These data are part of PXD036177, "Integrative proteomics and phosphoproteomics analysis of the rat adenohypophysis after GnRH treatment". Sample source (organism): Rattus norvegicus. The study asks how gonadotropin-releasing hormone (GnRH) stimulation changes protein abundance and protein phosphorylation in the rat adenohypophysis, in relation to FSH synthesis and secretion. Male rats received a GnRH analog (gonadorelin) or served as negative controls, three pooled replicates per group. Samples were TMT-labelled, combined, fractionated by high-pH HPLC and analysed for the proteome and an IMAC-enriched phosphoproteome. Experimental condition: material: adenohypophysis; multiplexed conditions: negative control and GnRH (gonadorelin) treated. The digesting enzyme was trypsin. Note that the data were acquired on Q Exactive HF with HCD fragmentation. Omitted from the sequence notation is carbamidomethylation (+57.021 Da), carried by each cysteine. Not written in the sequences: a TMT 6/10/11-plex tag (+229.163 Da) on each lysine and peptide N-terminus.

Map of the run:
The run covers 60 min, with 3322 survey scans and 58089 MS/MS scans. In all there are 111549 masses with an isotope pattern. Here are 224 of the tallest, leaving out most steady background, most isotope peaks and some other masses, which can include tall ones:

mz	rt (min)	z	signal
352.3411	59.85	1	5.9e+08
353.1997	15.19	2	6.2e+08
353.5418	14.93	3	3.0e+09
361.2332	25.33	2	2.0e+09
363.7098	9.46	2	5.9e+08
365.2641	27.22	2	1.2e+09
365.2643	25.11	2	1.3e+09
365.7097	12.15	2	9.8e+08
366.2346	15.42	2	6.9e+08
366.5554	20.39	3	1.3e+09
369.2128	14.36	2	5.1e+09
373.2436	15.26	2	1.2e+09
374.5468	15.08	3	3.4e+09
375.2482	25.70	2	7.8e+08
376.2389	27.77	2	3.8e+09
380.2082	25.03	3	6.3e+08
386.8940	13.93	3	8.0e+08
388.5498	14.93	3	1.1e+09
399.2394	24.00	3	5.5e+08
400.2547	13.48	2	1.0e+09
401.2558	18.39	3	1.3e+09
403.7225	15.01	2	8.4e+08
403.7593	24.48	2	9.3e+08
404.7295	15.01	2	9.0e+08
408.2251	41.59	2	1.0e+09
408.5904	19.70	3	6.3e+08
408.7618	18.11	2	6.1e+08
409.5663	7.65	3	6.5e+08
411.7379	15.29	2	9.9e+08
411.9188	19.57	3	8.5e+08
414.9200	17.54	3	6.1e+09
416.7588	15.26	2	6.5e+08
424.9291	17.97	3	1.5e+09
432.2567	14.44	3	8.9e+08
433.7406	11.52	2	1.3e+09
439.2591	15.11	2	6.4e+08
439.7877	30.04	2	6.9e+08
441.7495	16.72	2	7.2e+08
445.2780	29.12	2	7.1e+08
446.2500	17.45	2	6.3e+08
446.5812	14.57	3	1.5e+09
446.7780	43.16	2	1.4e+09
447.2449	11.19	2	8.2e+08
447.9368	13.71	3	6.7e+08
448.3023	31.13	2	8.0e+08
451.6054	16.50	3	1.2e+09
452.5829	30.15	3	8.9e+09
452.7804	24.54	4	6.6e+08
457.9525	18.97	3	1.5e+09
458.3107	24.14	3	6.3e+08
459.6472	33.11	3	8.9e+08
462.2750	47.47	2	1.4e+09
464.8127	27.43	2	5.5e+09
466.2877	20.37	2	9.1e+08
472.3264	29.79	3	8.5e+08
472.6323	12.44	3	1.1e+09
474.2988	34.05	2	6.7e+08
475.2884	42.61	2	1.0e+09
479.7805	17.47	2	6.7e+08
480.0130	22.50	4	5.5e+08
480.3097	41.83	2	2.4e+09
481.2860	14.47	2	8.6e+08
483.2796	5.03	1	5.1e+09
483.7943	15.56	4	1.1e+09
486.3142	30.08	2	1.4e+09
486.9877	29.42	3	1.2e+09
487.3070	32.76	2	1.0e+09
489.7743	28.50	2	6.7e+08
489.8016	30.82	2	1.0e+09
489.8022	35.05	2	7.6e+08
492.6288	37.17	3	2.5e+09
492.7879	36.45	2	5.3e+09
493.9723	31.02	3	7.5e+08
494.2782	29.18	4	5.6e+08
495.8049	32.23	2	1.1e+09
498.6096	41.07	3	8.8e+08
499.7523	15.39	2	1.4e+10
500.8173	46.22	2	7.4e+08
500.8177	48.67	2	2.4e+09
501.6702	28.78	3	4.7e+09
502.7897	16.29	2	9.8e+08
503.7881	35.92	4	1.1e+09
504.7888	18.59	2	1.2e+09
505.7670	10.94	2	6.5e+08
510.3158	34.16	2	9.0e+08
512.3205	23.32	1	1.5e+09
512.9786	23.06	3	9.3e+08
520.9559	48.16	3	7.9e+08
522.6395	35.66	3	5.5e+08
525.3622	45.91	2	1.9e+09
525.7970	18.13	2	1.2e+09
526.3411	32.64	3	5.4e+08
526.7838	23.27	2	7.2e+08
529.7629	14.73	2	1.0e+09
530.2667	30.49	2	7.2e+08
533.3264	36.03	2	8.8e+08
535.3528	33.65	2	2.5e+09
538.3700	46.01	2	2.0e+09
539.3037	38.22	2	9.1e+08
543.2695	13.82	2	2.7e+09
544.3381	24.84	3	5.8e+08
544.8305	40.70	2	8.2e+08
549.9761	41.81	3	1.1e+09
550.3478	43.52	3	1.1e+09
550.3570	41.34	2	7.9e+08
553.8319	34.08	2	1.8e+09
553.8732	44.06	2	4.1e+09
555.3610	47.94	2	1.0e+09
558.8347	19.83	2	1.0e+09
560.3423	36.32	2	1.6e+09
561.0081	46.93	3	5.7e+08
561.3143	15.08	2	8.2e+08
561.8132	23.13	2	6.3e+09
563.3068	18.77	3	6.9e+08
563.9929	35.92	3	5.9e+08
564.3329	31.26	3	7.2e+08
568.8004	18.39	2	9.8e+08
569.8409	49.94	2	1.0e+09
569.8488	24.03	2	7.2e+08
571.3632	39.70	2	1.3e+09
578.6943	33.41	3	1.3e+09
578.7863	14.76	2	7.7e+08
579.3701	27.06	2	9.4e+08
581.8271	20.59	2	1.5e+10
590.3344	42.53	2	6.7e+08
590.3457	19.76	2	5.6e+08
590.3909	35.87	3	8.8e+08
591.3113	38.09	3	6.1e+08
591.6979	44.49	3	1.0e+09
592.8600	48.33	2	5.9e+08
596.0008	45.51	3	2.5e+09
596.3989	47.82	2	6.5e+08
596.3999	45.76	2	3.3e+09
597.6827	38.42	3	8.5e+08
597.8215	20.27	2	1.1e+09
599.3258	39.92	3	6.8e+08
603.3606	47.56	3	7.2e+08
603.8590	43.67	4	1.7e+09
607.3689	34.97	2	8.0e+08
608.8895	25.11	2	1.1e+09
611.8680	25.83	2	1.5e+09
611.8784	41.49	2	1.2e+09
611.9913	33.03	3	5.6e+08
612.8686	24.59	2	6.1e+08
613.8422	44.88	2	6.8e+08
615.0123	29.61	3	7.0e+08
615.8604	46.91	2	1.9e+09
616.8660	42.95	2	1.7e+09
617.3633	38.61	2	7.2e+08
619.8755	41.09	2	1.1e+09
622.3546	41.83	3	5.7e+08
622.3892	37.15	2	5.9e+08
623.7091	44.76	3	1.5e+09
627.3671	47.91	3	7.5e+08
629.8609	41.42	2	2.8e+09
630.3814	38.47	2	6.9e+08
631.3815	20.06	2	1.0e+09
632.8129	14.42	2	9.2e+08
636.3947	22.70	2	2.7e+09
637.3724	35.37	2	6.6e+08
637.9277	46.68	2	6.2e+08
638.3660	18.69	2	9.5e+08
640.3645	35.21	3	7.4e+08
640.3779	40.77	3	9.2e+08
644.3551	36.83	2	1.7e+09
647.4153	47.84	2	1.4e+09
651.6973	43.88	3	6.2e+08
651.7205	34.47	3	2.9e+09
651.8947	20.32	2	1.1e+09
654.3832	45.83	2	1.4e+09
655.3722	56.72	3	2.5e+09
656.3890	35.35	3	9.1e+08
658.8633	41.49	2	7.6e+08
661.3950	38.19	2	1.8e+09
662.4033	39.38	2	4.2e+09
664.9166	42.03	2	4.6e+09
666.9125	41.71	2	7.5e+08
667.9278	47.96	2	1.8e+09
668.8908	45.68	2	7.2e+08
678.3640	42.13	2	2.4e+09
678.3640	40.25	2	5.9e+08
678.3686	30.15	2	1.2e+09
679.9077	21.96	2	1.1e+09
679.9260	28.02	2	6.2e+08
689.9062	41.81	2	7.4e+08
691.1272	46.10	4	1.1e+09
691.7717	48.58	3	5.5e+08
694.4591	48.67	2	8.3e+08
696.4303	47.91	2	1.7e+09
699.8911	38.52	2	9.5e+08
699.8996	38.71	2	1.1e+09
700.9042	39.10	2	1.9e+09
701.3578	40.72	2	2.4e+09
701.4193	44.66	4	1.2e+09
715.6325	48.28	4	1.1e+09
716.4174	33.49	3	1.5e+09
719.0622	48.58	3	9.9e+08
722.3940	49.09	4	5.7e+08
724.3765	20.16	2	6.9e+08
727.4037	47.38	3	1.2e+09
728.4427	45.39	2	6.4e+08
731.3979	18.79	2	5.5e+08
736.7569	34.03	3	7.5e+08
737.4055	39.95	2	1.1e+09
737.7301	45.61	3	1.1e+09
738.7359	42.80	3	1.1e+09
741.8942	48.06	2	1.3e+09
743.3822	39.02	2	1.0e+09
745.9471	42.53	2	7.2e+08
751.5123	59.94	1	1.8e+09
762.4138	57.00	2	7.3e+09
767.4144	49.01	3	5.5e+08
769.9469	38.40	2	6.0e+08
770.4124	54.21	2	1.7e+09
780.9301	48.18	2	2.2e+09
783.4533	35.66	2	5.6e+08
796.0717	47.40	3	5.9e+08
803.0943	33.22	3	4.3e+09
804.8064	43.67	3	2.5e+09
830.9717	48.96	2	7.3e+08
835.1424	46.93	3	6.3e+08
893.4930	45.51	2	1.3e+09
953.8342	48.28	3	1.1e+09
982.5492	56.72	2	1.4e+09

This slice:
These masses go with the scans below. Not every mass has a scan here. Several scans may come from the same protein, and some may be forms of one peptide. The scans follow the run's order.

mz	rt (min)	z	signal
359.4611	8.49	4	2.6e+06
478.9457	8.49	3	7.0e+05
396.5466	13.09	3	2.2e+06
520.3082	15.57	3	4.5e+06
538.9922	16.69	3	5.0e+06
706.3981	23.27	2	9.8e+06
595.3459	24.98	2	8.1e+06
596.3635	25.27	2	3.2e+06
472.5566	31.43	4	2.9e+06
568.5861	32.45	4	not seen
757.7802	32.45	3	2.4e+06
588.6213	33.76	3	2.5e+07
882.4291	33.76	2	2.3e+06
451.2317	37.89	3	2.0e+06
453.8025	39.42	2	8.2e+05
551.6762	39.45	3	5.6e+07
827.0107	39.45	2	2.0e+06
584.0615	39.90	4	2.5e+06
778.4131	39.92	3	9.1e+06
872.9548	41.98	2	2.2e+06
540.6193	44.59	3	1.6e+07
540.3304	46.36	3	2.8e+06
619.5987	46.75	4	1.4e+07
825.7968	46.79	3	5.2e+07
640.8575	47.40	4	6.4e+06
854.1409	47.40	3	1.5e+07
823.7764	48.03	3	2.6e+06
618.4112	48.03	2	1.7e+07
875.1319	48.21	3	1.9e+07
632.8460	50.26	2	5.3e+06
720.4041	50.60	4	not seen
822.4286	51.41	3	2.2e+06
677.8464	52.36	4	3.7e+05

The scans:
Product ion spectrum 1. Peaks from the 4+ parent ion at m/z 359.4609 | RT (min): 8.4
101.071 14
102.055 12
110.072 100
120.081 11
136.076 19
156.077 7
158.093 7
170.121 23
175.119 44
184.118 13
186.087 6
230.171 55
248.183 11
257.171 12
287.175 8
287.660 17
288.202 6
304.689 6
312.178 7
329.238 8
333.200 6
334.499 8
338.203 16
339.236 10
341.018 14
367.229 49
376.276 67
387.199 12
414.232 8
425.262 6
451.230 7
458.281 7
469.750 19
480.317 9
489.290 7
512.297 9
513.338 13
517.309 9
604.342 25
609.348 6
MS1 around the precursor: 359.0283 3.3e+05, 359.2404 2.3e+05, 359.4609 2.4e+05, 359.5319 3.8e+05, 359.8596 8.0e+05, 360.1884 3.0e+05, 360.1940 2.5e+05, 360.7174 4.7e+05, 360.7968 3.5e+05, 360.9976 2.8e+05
Peak identities:
* 376.276 = y(1) +K
* 513.338 = y(2) +H
* 257.171 = y(2)++
* 414.232 = y(5)++ +GQE
* 367.229 = b(1) +H
* 184.118 = b(1)++
* 480.317 = b(2) +L
* 304.689 = b(3)++ +Q
* 333.200 = b(4)++ +G
* 469.750 = y(6)-NH3++
* 339.236 = a(1)
* 158.093 = QG-CO internal
* 186.087 = QG internal
* 101.071 = imm Q
* 102.055 = imm E
* 110.072 = imm H
* 230.171 = intact tag
Match: HLQGQEHK
P(correct): 99%

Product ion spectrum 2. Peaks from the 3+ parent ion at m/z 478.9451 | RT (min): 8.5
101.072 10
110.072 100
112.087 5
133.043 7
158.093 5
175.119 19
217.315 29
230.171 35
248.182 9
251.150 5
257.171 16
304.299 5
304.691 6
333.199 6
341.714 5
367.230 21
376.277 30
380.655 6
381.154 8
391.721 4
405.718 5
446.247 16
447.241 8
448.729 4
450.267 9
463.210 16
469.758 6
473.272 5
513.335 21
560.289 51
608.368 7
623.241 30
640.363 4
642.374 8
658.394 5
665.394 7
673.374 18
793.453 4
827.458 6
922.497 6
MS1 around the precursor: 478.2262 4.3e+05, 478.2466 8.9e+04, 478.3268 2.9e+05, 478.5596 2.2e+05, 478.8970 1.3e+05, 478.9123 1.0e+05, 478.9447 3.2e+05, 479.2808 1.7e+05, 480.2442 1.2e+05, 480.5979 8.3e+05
Same neutral mass as scan 1, in a different charge state and at about the same time. Shared peaks include scan 1's b(1), b(3)++, b(4)++, y(1), y(2) and y(2)++.
Peak identities:
* 376.277 = y(1) +K
* 513.335 = y(2) +H
* 257.171 = y(2)++
* 642.374 = y(3) +E
* 827.458 = y(5) +GQ
* 367.230 = b(1) +H
* 608.368 = b(3) +LQ
* 304.691 = b(3)++
* 665.394 = b(4) +G
* 333.199 = b(4)++
* 793.453 = b(5) +Q
* 922.497 = b(6) +E
* 405.718 = y(5)-NH3++
* 473.272 = p-NH3+++
* 101.072 = imm Q
* 110.072 = imm H
* 230.171 = intact tag
Match: HLQGQEHK
P(correct): 99%
Apparently also in the isolation window: SQDLHCGACR (3+, m/z 478.23): y(1) 175.119, y(4) 463.210, b(3) 560.289, y(5) 623.241, b(4) 673.374

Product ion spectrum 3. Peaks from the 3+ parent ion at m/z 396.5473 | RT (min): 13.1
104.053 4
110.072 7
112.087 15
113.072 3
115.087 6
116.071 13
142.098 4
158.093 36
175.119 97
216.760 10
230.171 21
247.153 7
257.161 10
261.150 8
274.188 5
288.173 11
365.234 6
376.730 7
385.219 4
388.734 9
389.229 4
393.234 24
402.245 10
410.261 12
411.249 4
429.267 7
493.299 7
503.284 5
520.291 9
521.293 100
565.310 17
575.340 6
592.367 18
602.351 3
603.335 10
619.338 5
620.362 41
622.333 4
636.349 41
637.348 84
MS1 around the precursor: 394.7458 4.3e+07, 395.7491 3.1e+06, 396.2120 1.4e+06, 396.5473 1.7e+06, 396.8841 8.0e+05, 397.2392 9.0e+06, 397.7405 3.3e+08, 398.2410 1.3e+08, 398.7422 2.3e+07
Peak identities: none
Match: none found

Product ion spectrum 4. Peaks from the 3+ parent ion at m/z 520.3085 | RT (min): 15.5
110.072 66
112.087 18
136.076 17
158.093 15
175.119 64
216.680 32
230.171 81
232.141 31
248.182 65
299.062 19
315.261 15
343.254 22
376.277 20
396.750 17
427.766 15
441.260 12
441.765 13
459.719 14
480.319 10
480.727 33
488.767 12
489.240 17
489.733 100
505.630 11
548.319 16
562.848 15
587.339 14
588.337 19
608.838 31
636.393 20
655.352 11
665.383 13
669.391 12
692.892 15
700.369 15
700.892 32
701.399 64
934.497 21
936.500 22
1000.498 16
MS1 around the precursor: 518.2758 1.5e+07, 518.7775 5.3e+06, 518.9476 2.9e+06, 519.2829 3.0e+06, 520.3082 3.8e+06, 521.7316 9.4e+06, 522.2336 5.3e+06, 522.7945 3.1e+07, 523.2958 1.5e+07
Peak identities:
* 376.277 = y(1) +K
* 636.393 = y(3) +PY
* 396.750 = y(4)++ +R
* 608.838 = y(8)++
* 343.254 = b(1) +I
* 480.319 = b(2) +H
* 315.261 = a(1)
* 110.072 = imm H
* 112.087 = imm R-NH3
* 136.076 = imm Y
* 230.171 = intact tag
Match: IHTGERPYK
P(correct): 35%
Close rivals: IHTGEKPYR 25%; another sequence or form 40%
The fragments do not clearly separate these candidates.

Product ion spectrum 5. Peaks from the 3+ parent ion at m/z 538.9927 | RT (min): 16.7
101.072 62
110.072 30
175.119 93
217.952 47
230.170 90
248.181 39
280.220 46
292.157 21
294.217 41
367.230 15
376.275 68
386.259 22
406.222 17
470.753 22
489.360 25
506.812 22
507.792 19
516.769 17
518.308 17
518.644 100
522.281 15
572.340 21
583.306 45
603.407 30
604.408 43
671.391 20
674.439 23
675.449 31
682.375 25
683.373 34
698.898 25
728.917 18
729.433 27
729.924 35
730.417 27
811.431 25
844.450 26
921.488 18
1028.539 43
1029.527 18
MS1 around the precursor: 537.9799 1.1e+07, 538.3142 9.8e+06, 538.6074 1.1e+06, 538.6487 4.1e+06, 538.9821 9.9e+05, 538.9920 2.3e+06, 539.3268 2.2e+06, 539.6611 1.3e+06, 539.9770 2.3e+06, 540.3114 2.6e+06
Peak identities:
* 175.119 = y(1) +R
* 844.450 = y(8)
* 1028.539 = y(10) +PS
* 294.217 = b(1)++ +K
* 386.259 = b(3)++ +PS
* 572.340 = b(7)++
* 671.391 = b(9)++ +PT
* 230.170 = intact tag
Match: KPSPSTSPTVR
P(correct): 99%

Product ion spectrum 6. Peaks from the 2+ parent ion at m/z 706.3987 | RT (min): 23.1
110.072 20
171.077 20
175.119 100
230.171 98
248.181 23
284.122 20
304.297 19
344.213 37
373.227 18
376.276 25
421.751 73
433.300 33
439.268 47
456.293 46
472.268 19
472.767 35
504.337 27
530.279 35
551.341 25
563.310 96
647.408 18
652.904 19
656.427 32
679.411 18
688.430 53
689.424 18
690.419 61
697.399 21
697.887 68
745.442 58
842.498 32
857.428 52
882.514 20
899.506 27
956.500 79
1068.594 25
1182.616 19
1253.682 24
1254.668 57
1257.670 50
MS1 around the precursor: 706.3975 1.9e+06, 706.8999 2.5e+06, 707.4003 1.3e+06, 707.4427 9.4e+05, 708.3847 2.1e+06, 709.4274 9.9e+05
Peak identities:
* 175.119 = y(1) +R
* 456.293 = y(4) +PAL
* 882.514 = y(8)
* 344.213 = b(1) +N
* 530.279 = b(3) +GE
* 857.428 = b(6) +QQA
* 956.500 = b(7) +V
* 439.268 = y(4)-NH3
* 697.399 = p-H2O++
* 697.887 = p-NH3++
* 230.171 = intact tag
Match: NGEQQAVPALR
P(correct): 99%

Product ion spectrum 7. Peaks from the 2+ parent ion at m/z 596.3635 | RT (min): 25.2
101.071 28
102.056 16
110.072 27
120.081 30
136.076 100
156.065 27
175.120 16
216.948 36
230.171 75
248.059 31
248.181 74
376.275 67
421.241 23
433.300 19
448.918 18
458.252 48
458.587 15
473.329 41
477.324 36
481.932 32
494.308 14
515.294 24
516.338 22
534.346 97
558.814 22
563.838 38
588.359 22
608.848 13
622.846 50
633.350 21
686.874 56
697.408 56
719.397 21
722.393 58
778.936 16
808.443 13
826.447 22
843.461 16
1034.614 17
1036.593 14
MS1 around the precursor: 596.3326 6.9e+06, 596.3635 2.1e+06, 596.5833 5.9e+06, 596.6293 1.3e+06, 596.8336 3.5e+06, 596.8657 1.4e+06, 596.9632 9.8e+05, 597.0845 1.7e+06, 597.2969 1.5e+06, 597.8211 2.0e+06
Peak identities:
* 376.275 = y(1) +K
* 473.329 = y(2) +P
* 588.359 = b(4)
* 719.397 = b(5) +M
* 230.171 = intact tag
Match: STAVMPK
P(correct): 90%

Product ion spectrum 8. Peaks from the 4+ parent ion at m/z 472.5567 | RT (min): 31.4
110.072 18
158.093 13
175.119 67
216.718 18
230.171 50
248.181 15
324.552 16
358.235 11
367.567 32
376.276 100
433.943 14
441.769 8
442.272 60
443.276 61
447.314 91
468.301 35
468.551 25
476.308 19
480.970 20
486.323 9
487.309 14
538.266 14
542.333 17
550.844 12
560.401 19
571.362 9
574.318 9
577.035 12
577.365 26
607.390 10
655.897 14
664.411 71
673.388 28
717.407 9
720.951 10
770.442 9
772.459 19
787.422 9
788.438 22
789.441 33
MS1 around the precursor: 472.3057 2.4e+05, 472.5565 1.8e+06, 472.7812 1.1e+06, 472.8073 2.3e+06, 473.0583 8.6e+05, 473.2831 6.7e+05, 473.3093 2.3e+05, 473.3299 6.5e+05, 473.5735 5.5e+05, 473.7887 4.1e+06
Peak identities:
* 376.276 = y(1) +K
* 447.314 = y(2) +A
* 560.401 = y(3) +L
* 486.323 = b(4)++
* 324.552 = b(4)+++
* 550.844 = b(5)++ +E
* 367.567 = b(5)+++
* 607.390 = b(6)++ +I
* 664.411 = b(7)++ +N
* 443.276 = b(7)+++
* 720.951 = b(8)++ +L
* 480.970 = b(8)+++
* 542.333 = b(5)-NH3++
* 655.897 = b(7)-NH3++
* 468.301 = p-NH3++++
* 230.171 = intact tag
* 468.551 = p-NH3++++ iso1
Match: KLRDEINLAK
P(correct): 99%

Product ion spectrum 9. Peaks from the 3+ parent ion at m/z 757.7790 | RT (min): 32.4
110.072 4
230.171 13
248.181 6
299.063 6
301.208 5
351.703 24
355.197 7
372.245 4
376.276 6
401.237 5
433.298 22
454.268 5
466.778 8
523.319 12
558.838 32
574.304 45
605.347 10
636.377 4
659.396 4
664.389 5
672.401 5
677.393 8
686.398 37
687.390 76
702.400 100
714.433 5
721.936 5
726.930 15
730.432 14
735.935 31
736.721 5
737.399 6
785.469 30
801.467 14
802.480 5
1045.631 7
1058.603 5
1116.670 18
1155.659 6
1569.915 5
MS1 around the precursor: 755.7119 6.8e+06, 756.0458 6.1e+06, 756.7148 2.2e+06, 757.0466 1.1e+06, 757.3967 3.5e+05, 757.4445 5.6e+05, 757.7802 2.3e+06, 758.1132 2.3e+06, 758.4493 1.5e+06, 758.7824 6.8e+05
Peak identities:
* 376.276 = y(1) +K
* 433.298 = y(2) +G
* 605.347 = y(4) +GD
* 702.400 = y(5) +P
* 351.703 = y(5)++
* 801.467 = y(6) +V
* 401.237 = y(6)++
* 1058.603 = y(9) +GTV
* 1155.659 = y(10) +P
* 466.778 = b(4)++
* 1045.631 = b(5) +I
* 523.319 = b(5)++
* 1116.670 = b(6) +A
* 558.838 = b(6)++
* 686.398 = b(9)++ +PGT
* 735.935 = b(10)++ +V
* 1569.915 = b(11) +V
* 785.469 = b(11)++
* 677.393 = b(9)-H2O++
* 726.930 = b(10)-H2O++
* 355.197 = PGTV internal
* 454.268 = PGTVV internal
* 230.171 = intact tag
Match: SKEEIAPGTVVPGDGK
P(correct): 99%

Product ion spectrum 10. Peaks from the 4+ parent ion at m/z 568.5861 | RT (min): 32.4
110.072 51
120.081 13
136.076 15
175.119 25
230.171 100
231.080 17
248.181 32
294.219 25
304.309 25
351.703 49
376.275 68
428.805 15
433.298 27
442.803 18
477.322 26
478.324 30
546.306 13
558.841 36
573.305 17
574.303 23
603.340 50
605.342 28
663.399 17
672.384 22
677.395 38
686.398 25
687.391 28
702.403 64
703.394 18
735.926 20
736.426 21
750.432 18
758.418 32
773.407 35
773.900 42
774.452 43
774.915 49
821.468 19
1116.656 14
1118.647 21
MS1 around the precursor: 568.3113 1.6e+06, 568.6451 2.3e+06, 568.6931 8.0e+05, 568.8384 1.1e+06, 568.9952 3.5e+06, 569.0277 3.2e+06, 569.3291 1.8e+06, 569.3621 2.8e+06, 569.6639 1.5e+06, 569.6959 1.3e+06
The same neutral mass as scan 9, at another charge and at about the same time. Shared peaks include scan 9's b(6)++, b(9)++, b(10)++, y(1), y(2), y(4), y(5) and y(5)++.
Peak identities:
* 376.275 = y(1) +K
* 433.298 = y(2) +G
* 605.342 = y(4) +GD
* 702.403 = y(5) +P
* 351.703 = y(5)++
* 1116.656 = b(6)
* 558.841 = b(6)++
* 686.398 = b(9)++ +PGT
* 735.926 = b(10)++ +V
* 677.395 = b(9)-H2O++
* 230.171 = intact tag
* 736.426 = b(10)++ iso1
Match: SKEEIAPGTVVPGDGK
P(correct): 90%

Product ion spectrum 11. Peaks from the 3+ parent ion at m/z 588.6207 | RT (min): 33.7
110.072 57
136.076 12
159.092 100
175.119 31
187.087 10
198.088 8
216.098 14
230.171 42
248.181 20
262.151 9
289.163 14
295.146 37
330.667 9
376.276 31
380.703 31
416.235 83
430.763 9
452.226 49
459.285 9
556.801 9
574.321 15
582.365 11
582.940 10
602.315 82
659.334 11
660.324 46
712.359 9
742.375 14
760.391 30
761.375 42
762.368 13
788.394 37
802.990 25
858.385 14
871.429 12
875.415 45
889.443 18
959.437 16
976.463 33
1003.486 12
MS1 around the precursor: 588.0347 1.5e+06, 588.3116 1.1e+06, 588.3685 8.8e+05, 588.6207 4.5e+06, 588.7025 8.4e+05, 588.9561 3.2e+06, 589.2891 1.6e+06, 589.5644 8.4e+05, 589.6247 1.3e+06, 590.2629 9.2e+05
Peak identities:
* 175.119 = y(1) +R
* 289.163 = y(2) +N
* 452.226 = y(3) +Y
* 295.146 = y(4)++ +H
* 660.324 = y(5) +A
* 330.667 = y(5)++
* 761.375 = y(6) +T
* 875.415 = y(7) +N
* 976.463 = y(8) +T
* 416.235 = b(2) +AD
* 602.315 = b(3) +W
* 788.394 = b(4) +W
* 889.443 = b(5) +T
* 1003.486 = b(6) +N
* 858.385 = y(7)-NH3
* 959.437 = y(8)-NH3
* 871.429 = b(5)-H2O
* 574.321 = a(3)
* 582.940 = p-NH3+++
* 198.088 = TN-H2O internal
* 216.098 = TN internal
* 110.072 = imm H
* 136.076 = imm Y
* 159.092 = imm W
* 230.171 = intact tag
Match: ADWWTNTAHYNR
P(correct): 99%

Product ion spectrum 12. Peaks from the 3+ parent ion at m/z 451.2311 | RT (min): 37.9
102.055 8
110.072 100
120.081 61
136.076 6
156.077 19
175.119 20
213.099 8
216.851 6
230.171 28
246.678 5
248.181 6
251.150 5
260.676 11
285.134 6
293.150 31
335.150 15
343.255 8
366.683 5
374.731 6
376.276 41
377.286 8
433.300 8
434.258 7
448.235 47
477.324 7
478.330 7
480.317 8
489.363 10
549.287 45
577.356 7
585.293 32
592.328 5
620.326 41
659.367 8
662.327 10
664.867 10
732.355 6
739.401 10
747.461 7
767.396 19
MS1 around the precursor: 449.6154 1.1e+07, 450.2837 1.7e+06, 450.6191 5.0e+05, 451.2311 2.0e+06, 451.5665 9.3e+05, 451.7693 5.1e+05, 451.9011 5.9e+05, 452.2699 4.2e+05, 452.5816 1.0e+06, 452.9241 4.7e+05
Peak identities:
* 175.119 = y(1) +R
* 335.150 = y(2) +C
* 448.235 = y(3) +L
* 585.293 = y(4) +H
* 293.150 = y(4)++
* 732.355 = y(5) +F
* 366.683 = y(5)++
* 434.258 = b(2) +FG
* 549.287 = b(3) +N[+0.9840]
* 620.326 = b(4) +A
* 767.396 = b(5) +F
* 592.328 = a(4)
* 739.401 = a(5)
* 251.150 = HL internal
* 285.134 = FH internal
* 110.072 = imm H
* 120.081 = imm F
* 230.171 = intact tag
Match: FGN[+0.9840]AFHLCR
P(correct): 99%

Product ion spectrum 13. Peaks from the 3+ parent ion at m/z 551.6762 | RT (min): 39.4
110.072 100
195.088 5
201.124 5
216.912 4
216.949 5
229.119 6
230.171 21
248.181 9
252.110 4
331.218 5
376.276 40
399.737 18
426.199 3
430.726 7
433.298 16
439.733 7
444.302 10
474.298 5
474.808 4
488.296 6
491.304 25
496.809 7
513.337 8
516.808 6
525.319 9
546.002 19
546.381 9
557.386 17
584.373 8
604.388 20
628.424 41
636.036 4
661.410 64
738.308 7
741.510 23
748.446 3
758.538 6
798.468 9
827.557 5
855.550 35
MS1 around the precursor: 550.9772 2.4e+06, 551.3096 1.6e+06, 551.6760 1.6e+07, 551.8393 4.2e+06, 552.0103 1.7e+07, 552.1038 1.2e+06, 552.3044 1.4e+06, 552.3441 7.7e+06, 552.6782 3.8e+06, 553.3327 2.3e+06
Peak identities:
* 376.276 = y(1) +K
* 491.304 = y(2) +D
* 604.388 = y(3) +L
* 661.410 = y(4) +G
* 798.468 = y(5) +H
* 399.737 = y(5)++
* 331.218 = b(1) +T
* 444.302 = b(2) +I
* 557.386 = b(3) +L
* 628.424 = b(4) +A
* 741.510 = b(5) +L
* 855.550 = b(6) +N
* 496.809 = b(7)++ +H
* 525.319 = b(8)++ +G
* 488.296 = b(7)-NH3++
* 516.808 = b(8)-NH3++
* 827.557 = a(6)
* 546.002 = p-NH3+++
* 195.088 = HG internal
* 201.124 = LD-CO internal
* 229.119 = LD internal
* 252.110 = NH internal
* 110.072 = imm H
* 230.171 = intact tag
Match: TILALNHGLDK
P(correct): 99%

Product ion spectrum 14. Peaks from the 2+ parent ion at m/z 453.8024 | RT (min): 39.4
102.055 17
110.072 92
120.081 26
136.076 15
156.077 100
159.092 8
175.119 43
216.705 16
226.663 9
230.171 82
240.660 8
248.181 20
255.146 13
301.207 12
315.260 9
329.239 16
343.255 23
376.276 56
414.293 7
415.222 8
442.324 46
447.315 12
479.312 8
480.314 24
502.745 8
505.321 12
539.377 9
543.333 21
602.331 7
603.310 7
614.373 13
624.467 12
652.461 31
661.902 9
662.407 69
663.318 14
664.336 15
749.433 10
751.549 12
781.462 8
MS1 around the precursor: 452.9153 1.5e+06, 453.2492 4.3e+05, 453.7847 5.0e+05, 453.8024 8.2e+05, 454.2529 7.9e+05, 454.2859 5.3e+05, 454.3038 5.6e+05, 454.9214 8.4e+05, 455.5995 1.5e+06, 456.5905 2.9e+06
Peak identities: none
Match: unassigned

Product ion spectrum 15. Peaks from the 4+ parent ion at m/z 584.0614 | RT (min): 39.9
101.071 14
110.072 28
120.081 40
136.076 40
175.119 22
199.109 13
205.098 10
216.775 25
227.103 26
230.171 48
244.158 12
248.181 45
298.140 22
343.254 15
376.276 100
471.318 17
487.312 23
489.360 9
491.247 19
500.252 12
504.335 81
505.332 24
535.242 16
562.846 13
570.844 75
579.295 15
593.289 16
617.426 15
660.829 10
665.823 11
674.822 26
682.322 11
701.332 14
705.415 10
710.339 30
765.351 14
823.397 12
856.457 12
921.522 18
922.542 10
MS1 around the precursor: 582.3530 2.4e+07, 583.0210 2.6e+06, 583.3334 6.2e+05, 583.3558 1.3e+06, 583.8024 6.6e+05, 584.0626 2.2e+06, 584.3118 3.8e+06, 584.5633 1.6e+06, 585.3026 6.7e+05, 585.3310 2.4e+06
Peak identities:
* 376.276 = y(1) +K
* 504.335 = y(2) +Q
* 617.426 = y(3) +L
* 500.252 = b(7)++
* 593.289 = b(8)++ +W
* 674.822 = b(9)++ +Y
* 710.339 = b(10)++ +A
* 823.397 = b(12)++ +PE
* 487.312 = y(2)-NH3
* 244.158 = y(2)-NH3++
* 491.247 = b(7)-H2O++
* 665.823 = b(9)-H2O++
* 701.332 = b(10)-H2O++
* 199.109 = PE-CO internal
* 227.103 = PE internal
* 298.140 = APE internal
* 101.071 = imm Q
* 110.072 = imm H
* 136.076 = imm Y
* 230.171 = intact tag
Match: ELESHSSWYAPEALQK
P(correct): 99%

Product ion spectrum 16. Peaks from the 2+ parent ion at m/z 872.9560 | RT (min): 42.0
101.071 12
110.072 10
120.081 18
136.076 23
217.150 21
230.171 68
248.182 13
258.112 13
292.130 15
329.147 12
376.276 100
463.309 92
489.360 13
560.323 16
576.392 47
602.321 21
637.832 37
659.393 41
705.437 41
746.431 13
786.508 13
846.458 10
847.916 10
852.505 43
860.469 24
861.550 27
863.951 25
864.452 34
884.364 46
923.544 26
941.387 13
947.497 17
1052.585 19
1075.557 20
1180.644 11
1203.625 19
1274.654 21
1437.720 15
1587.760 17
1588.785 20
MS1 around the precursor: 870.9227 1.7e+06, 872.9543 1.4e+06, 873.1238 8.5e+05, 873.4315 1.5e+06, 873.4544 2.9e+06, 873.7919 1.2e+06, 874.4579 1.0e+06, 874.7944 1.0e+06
Peak identities:
* 376.276 = y(1) +K
* 489.360 = y(2) +I
* 884.364 = b(5)
* 941.387 = b(6) +G
* 786.508 = y(4)-H2O
* 863.951 = p-H2O++
* 136.076 = imm Y
* 230.171 = intact tag
* 864.452 = p-H2O++ iso1
Match: SCYEDGW[+15.9949]LIK
P(correct): 40%
Close rivals: another sequence or form 60%

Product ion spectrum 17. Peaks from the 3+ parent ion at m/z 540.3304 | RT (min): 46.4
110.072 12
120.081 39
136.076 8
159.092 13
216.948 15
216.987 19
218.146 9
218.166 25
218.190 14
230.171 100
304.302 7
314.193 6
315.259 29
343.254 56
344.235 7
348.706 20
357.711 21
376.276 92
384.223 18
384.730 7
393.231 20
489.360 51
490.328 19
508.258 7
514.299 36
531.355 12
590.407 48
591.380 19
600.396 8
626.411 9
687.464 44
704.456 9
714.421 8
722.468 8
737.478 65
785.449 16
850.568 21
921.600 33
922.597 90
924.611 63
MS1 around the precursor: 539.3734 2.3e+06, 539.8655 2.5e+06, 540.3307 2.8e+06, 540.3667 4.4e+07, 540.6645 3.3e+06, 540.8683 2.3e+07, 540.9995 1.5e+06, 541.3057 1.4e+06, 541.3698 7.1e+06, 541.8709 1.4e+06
Peak identities:
* 376.276 = y(1) +K
* 489.360 = y(2) +L
* 590.407 = y(3) +T
* 687.464 = y(4) +P
* 344.235 = y(4)++
* 514.299 = b(2) +FH
* 314.193 = b(3)++ +I
* 714.421 = b(4) +S
* 357.711 = b(4)++
* 785.449 = b(5) +A
* 393.231 = b(5)++
* 348.706 = b(4)-H2O++
* 384.223 = b(5)-H2O++
* 110.072 = imm H
* 120.081 = imm F
* 230.171 = intact tag
Match: FHISAFPTLK
P(correct): 99%

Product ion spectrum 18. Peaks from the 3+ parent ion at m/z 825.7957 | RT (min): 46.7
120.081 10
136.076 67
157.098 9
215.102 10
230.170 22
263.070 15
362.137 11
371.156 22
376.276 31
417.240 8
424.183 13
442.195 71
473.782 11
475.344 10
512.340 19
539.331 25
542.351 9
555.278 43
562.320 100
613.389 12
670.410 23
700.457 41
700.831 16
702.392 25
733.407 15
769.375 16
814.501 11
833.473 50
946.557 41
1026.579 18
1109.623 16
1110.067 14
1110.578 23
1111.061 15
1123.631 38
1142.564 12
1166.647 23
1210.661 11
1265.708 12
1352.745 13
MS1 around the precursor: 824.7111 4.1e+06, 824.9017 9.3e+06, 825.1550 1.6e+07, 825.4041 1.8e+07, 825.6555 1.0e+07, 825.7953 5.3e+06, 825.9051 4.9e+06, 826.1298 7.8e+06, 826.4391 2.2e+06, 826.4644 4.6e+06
Peak identities:
* 376.276 = y(1) +K
* 475.344 = y(2) +V
* 700.457 = y(4) +PQ
* 814.501 = y(5) +N
* 1026.579 = y(7) +PD
* 1123.631 = y(8) +P
* 562.320 = y(8)++
* 1210.661 = y(9) +S
* 542.351 = b(3) +AQI
* 613.389 = b(4) +A
* 670.410 = b(5) +G
* 833.473 = b(6) +Y
* 946.557 = b(7) +L
* 1109.623 = b(8) +Y
* 1166.647 = b(9) +G
* 1265.708 = b(10) +V
* 1352.745 = b(11) +S
* 157.098 = GV internal
* 424.183 = PPDN internal
* 136.076 = imm Y
* 230.170 = intact tag
Match: AQIAGYLYGVSPPDNPQVK
P(correct): 99%

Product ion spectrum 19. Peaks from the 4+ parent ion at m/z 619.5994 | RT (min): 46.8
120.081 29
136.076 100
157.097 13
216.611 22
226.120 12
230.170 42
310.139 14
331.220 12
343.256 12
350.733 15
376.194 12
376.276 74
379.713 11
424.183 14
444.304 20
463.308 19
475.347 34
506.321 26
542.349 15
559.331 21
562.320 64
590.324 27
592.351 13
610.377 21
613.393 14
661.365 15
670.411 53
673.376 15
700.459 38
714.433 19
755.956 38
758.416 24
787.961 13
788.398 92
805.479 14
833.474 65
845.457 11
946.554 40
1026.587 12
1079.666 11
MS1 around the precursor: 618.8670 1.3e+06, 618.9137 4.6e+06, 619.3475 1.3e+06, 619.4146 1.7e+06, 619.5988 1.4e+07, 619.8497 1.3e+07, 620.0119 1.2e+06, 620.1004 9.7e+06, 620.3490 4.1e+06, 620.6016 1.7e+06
The same neutral mass as scan 18, in a different charge state and at about the same time. Shared peaks include that scan's b(5), b(6), b(7), y(1), y(2), y(4), y(7) and y(8)++.
Peak identities:
* 376.276 = y(1) +K
* 475.347 = y(2) +V
* 700.459 = y(4) +PQ
* 350.733 = y(4)++
* 1026.587 = y(7) +PDN
* 562.320 = y(8)++ +P
* 542.349 = b(3) +AQI
* 613.393 = b(4) +A
* 670.411 = b(5) +G
* 833.474 = b(6) +Y
* 946.554 = b(7) +L
* 805.479 = a(6)
* 157.097 = GV internal
* 226.120 = PQ internal
* 310.139 = PPD internal
* 424.183 = PPDN internal
* 136.076 = imm Y
* 230.170 = intact tag
Match: AQIAGYLYGVSPPDNPQVK
P(correct): 99%

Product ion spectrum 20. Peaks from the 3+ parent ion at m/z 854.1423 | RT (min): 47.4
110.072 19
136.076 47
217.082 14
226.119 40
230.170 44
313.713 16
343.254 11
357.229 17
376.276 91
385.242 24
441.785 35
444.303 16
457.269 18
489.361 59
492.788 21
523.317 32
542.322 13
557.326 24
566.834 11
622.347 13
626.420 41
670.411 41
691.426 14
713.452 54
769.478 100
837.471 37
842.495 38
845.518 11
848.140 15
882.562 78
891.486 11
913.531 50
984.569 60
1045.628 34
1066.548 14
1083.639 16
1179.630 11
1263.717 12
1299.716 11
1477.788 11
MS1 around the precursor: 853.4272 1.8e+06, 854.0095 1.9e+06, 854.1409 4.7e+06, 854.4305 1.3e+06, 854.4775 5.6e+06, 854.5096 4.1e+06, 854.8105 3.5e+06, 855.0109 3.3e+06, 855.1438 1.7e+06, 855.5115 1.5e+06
Peak identities:
* 376.276 = y(1) +K
* 489.361 = y(2) +L
* 626.420 = y(3) +H
* 313.713 = y(3)++
* 713.452 = y(4) +S
* 357.229 = y(4)++
* 842.495 = y(5) +E
* 913.531 = y(6) +A
* 457.269 = y(6)++
* 984.569 = y(7) +A
* 492.788 = y(7)++
* 1083.639 = y(8) +V
* 542.322 = y(8)++
* 1299.716 = y(10) +SE
* 557.326 = b(3) +NNV
* 670.411 = b(4) +L
* 769.478 = b(5) +V
* 882.562 = b(6) +L
* 1045.628 = b(7) +Y
* 1477.788 = b(11)
* 848.140 = p-H2O+++
* 217.082 = SE internal
* 110.072 = imm H
* 136.076 = imm Y
* 230.170 = intact tag
Match: NNVLVLYSESEVAAESHLK
P(correct): 99%

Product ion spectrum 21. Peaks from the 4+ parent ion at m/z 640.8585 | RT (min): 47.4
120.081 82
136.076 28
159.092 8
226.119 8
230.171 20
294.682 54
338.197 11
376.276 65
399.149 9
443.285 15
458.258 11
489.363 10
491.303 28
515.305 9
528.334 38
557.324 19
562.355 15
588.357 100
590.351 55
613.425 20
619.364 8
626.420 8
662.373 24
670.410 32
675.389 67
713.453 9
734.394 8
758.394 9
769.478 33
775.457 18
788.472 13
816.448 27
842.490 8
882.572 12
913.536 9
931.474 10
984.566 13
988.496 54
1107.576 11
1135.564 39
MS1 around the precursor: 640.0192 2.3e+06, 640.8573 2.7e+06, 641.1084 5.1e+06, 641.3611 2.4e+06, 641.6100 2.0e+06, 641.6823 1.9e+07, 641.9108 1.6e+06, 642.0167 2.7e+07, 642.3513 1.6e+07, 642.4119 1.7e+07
The same neutral mass as scan 20, at another charge and at about the same time. Shared peaks include that scan's b(6), y(1), y(2), y(3), y(4), y(5), y(6) and y(7).
Peak identities:
* 376.276 = y(1) +K
* 489.363 = y(2) +L
* 626.420 = y(3) +H
* 713.453 = y(4) +S
* 842.490 = y(5) +E
* 913.536 = y(6) +A
* 984.566 = y(7) +A
* 758.394 = y(12)++
* 458.258 = b(2) +NN
* 557.324 = b(3) +V
* 670.410 = b(4) +L
* 769.478 = b(5) +V
* 882.572 = b(6) +L
* 136.076 = imm Y
* 230.171 = intact tag
Match: NNVLVLYSESEVAAESHLK
P(correct): 99%

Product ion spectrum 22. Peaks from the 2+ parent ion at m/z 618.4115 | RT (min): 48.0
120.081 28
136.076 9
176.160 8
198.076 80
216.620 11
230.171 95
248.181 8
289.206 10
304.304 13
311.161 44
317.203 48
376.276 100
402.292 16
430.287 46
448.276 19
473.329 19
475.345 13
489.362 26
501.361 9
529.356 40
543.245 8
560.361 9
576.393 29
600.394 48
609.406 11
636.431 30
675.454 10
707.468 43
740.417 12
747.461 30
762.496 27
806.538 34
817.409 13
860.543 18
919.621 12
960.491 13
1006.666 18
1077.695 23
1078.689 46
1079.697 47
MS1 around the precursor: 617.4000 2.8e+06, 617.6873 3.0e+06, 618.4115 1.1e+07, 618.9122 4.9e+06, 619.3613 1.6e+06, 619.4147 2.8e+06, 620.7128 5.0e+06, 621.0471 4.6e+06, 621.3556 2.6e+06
Peak identities:
* 376.276 = y(1) +K
* 489.362 = y(2) +L
* 636.431 = y(3) +F
* 707.468 = y(4) +A
* 806.538 = y(5) +V
* 919.621 = y(6) +I
* 317.203 = b(1) +S
* 430.287 = b(2) +I
* 529.356 = b(3) +V
* 600.394 = b(4) +A
* 747.461 = b(5) +F
* 860.543 = b(6) +L
* 289.206 = a(1)
* 402.292 = a(2)
* 501.361 = a(3)
* 609.406 = p-H2O++
* 120.081 = imm F
* 230.171 = intact tag
Match: SIVAFLK
P(correct): 99%

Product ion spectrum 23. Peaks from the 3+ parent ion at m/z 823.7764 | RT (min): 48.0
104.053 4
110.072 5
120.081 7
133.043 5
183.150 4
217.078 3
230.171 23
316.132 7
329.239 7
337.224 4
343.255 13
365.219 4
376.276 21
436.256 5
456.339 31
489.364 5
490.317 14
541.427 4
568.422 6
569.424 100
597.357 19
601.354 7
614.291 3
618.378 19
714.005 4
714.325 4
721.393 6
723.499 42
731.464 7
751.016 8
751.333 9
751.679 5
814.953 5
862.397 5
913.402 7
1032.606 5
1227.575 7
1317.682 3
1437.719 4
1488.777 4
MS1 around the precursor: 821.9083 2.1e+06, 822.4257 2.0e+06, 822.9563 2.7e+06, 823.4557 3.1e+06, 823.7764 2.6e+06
Peak identities:
* 376.276 = y(1) +K
* 721.393 = y(4) +SEE
* 1227.575 = y(8)
* 614.291 = y(8)++
* 1437.719 = y(10) +PL
* 597.357 = b(4)
* 1032.606 = b(9)
* 104.053 = imm M
* 230.171 = intact tag
Match: GNPVPGPLAPLPDYMSEEK
P(correct): 80%
Close rivals: another sequence or form 20%

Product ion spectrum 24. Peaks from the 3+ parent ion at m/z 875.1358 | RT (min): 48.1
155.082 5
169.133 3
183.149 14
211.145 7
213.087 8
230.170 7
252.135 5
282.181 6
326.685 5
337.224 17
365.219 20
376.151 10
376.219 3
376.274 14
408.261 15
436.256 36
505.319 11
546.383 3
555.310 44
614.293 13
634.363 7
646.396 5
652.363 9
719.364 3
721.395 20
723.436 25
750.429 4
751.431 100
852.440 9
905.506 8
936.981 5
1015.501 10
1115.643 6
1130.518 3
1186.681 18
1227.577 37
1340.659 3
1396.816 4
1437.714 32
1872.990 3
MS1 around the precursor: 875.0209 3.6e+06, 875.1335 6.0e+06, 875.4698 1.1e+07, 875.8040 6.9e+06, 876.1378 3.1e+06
Peak identities:
* 376.274 = y(1) +K
* 505.319 = y(2) +E
* 634.363 = y(3) +E
* 721.395 = y(4) +S
* 852.440 = y(5) +M
* 1015.501 = y(6) +Y
* 1130.518 = y(7) +D
* 1227.577 = y(8) +P
* 614.293 = y(8)++
* 1340.659 = y(9) +L
* 1437.714 = y(10) +P
* 719.364 = y(10)++
* 936.981 = y(15)++
* 555.310 = b(4)
* 652.363 = b(5) +P
* 751.431 = b(6) +V
* 905.506 = b(8) +PG
* 1115.643 = b(10) +PL
* 1186.681 = b(11) +A
* 1396.816 = b(13) +PL
* 723.436 = a(6)
* 155.082 = PG internal
* 183.149 = PL-CO internal
* 211.145 = PL internal
* 213.087 = PD internal
* 252.135 = PGP internal
* 282.181 = PLA internal
* 365.219 = PGPL internal
* 376.151 = PDY internal
* 436.256 = PGPLA internal
* 230.170 = intact tag
Match: GPGNPVPGPLAPLPDYMSEEK
P(correct): 99%

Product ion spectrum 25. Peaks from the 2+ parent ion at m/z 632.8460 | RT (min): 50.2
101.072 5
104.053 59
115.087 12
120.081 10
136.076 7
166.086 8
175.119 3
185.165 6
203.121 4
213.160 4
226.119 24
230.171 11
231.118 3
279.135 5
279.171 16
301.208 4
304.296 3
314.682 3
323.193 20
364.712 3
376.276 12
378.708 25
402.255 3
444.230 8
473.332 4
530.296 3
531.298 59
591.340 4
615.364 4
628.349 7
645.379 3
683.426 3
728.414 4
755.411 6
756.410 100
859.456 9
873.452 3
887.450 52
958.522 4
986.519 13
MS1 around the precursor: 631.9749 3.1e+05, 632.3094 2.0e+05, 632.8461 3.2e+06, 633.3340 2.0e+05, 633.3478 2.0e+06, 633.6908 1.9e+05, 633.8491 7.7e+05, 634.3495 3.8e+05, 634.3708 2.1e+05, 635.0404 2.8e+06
Peak identities:
* 166.086 = y(1) +F
* 279.171 = y(2) +L
* 301.208 = b(1) +A
* 402.255 = b(2) +T
* 531.298 = b(3) +E
* 628.349 = b(4) +P
* 756.410 = b(5) +Q
* 887.450 = b(6) +M
* 986.519 = b(7) +V
* 728.414 = a(5)
* 859.456 = a(6)
* 958.522 = a(7)
* 185.165 = VL-CO internal
* 203.121 = MV-CO internal
* 213.160 = VL internal
* 226.119 = PQ internal
* 231.118 = MV internal
* 101.072 = imm Q
* 104.053 = imm M
* 120.081 = imm F
* 230.171 = intact tag
Match: ATEPQMVLF
P(correct): 99%

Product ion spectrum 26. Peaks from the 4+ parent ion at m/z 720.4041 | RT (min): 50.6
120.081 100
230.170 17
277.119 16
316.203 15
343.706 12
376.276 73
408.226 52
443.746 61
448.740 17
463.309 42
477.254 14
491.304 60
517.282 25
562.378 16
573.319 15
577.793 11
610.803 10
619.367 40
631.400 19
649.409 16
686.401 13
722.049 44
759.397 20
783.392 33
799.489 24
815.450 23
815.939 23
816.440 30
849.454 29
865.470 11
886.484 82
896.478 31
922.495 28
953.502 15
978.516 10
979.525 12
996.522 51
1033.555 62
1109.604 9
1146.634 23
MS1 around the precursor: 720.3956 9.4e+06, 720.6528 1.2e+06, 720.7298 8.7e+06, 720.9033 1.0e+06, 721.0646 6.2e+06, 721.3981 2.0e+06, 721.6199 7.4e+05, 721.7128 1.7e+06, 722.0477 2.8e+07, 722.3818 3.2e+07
Peak identities:
* 376.276 = y(1) +K
* 463.309 = y(2) +S
* 562.378 = y(3) +V
* 649.409 = y(4) +S
* 759.397 = b(12)++
* 815.939 = b(13)++ +L
* 865.470 = b(14)++ +V
* 922.495 = b(15)++ +N
* 631.400 = y(4)-H2O
* 316.203 = y(4)-H2O++
* 230.170 = intact tag
* 816.440 = b(13)++ iso1
Match: GITEDDGRPIYALVNLATTSVSK
P(correct): 90%

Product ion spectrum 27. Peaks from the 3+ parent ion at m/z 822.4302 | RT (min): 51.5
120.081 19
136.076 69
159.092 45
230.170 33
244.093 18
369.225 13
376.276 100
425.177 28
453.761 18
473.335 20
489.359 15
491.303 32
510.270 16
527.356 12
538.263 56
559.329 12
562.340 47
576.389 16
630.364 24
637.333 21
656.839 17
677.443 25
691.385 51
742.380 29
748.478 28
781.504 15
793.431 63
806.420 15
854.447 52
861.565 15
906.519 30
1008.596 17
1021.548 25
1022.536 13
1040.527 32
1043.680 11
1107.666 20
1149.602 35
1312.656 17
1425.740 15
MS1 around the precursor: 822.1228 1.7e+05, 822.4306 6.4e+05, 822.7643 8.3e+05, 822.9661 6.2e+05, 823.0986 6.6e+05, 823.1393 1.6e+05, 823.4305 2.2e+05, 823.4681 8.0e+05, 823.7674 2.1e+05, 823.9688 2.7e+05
Peak identities:
* 376.276 = y(1) +K
* 491.303 = y(2) +D
* 562.340 = y(3) +A
* 691.385 = y(4) +E
* 854.447 = y(5) +Y
* 1040.527 = y(6) +W
* 559.329 = b(3) +ITD
* 630.364 = b(4) +A
* 793.431 = b(5) +Y
* 906.519 = b(6) +L
* 1021.548 = b(7) +D
* 1149.602 = b(8) +Q
* 1312.656 = b(9) +Y
* 1425.740 = b(10) +L
* 244.093 = DQ internal
* 136.076 = imm Y
* 159.092 = imm W
* 230.170 = intact tag
Match: ITDAYLDQYLWYEADK
P(correct): 99%

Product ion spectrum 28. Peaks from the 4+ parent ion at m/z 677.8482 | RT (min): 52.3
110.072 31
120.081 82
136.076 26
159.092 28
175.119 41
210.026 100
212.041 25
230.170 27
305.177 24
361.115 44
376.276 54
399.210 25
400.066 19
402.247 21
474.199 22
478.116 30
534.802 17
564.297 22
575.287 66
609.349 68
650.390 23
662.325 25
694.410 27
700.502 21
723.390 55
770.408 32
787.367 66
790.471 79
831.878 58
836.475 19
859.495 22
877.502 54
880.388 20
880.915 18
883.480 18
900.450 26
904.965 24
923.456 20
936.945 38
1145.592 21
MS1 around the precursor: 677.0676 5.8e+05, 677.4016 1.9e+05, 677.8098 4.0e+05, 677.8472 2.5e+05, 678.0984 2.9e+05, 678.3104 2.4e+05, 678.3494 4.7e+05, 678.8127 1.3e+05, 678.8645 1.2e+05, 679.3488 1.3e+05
Peak identities:
* 175.119 = y(1) +R
* 399.210 = y(3) +SH
* 609.349 = y(5) +PI
* 305.177 = y(5)++
* 723.390 = y(6) +N
* 836.475 = y(7) +I
* 904.965 = y(15)++
* 575.287 = b(3) +TED
* 787.367 = b(5) +PD
* 900.450 = b(6) +L
* 110.072 = imm H
* 120.081 = imm F
* 136.076 = imm Y
* 230.170 = intact tag
Match: TEDPDLPAFYFDPLINPISHR + a sodium ion in place of a proton (+21.982 Da) (site open)
P(correct): 40%
Close rivals: another sequence or form 60%

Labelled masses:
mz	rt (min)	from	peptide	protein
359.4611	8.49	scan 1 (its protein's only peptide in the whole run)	HLQGQEHK	Terf2ip (rests on one peptide)
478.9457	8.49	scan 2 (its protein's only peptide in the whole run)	HLQGQEHK	Terf2ip (rests on one peptide)
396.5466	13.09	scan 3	unknown	-
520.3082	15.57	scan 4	IHTGERPYK (only a guess)	-
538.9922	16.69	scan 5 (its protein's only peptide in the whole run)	KPSPSTSPTVR	Micall1 (rests on one peptide)
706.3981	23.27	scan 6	NGEQQAVPALR	Pdia5
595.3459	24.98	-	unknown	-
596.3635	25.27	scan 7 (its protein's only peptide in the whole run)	STAVMPK	Scaper (rests on one peptide)
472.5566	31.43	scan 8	KLRDEINLAK	Stim1
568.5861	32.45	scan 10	SKEEIAPGTVVPGDGK	Eif4enif1
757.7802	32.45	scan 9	SKEEIAPGTVVPGDGK	Eif4enif1
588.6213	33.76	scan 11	ADWWTNTAHYNR	Prpf8
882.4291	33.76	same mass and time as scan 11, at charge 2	ADWWTNTAHYNR	Prpf8
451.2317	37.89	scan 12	FGN[+0.9840]AFHLCR	Prpf8
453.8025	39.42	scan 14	unknown	-
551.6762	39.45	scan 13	TILALNHGLDK	Stim1
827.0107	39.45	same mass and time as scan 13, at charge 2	TILALNHGLDK	Stim1
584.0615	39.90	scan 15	ELESHSSWYAPEALQK	Stim1
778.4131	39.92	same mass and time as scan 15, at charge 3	ELESHSSWYAPEALQK	Stim1
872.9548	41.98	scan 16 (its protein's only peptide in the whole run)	SCYEDGW[+15.9949]LIK (only a guess)	Gcsh, if the peptide is right (rests on one peptide)
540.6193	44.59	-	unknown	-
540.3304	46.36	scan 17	FHISAFPTLK	Pdia5
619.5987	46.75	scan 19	AQIAGYLYGVSPPDNPQVK	Prpf8
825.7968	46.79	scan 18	AQIAGYLYGVSPPDNPQVK	Prpf8
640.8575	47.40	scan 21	NNVLVLYSESEVAAESHLK	Pdia5
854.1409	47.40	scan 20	NNVLVLYSESEVAAESHLK	Pdia5
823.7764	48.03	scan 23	GNPVPGPLAPLPDYMSEEK (uncertain)	Prpf8, if the peptide is right
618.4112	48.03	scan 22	SIVAFLK	Pdia5
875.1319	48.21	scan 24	GPGNPVPGPLAPLPDYMSEEK	Prpf8
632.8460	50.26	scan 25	ATEPQMVLF	Prpf8
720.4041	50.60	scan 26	GITEDDGRPIYALVNLATTSVSK	Nsmce1
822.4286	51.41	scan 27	ITDAYLDQYLWYEADK	Prpf8
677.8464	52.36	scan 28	TEDPDLPAFYFDPLINPISHR + a sodium ion in place of a proton (+21.982 Da) (site open) (only a guess)	Prpf8, if the peptide is right

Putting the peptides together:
- Scans 6, 17, 20, 21 and 22: 4 peptides of Protein disulfide-isomerase A5 (Pdia5, Q5I0H9). These scans cover residues 45-63, 128-134, 345-354 and 358-368 of its 517 residues.
- Scans 8, 13 and 15: 3 peptides of Stromal interaction molecule 1 (Stim1, P84903). These scans cover residues 285-294, 334-349 and 582-592 of its 685 residues.
- Scans 11, 12, 18, 19, 24, 25 and 27: 6 peptides of Pre-mRNA-processing-splicing factor 8 (Prpf8, G3V6H2). These scans cover residues 9-29, 540-548, 747-758, 917-932, 1909-1917 and 2122-2140 of its 2335 residues. Scans 23 and 28 may belong here too.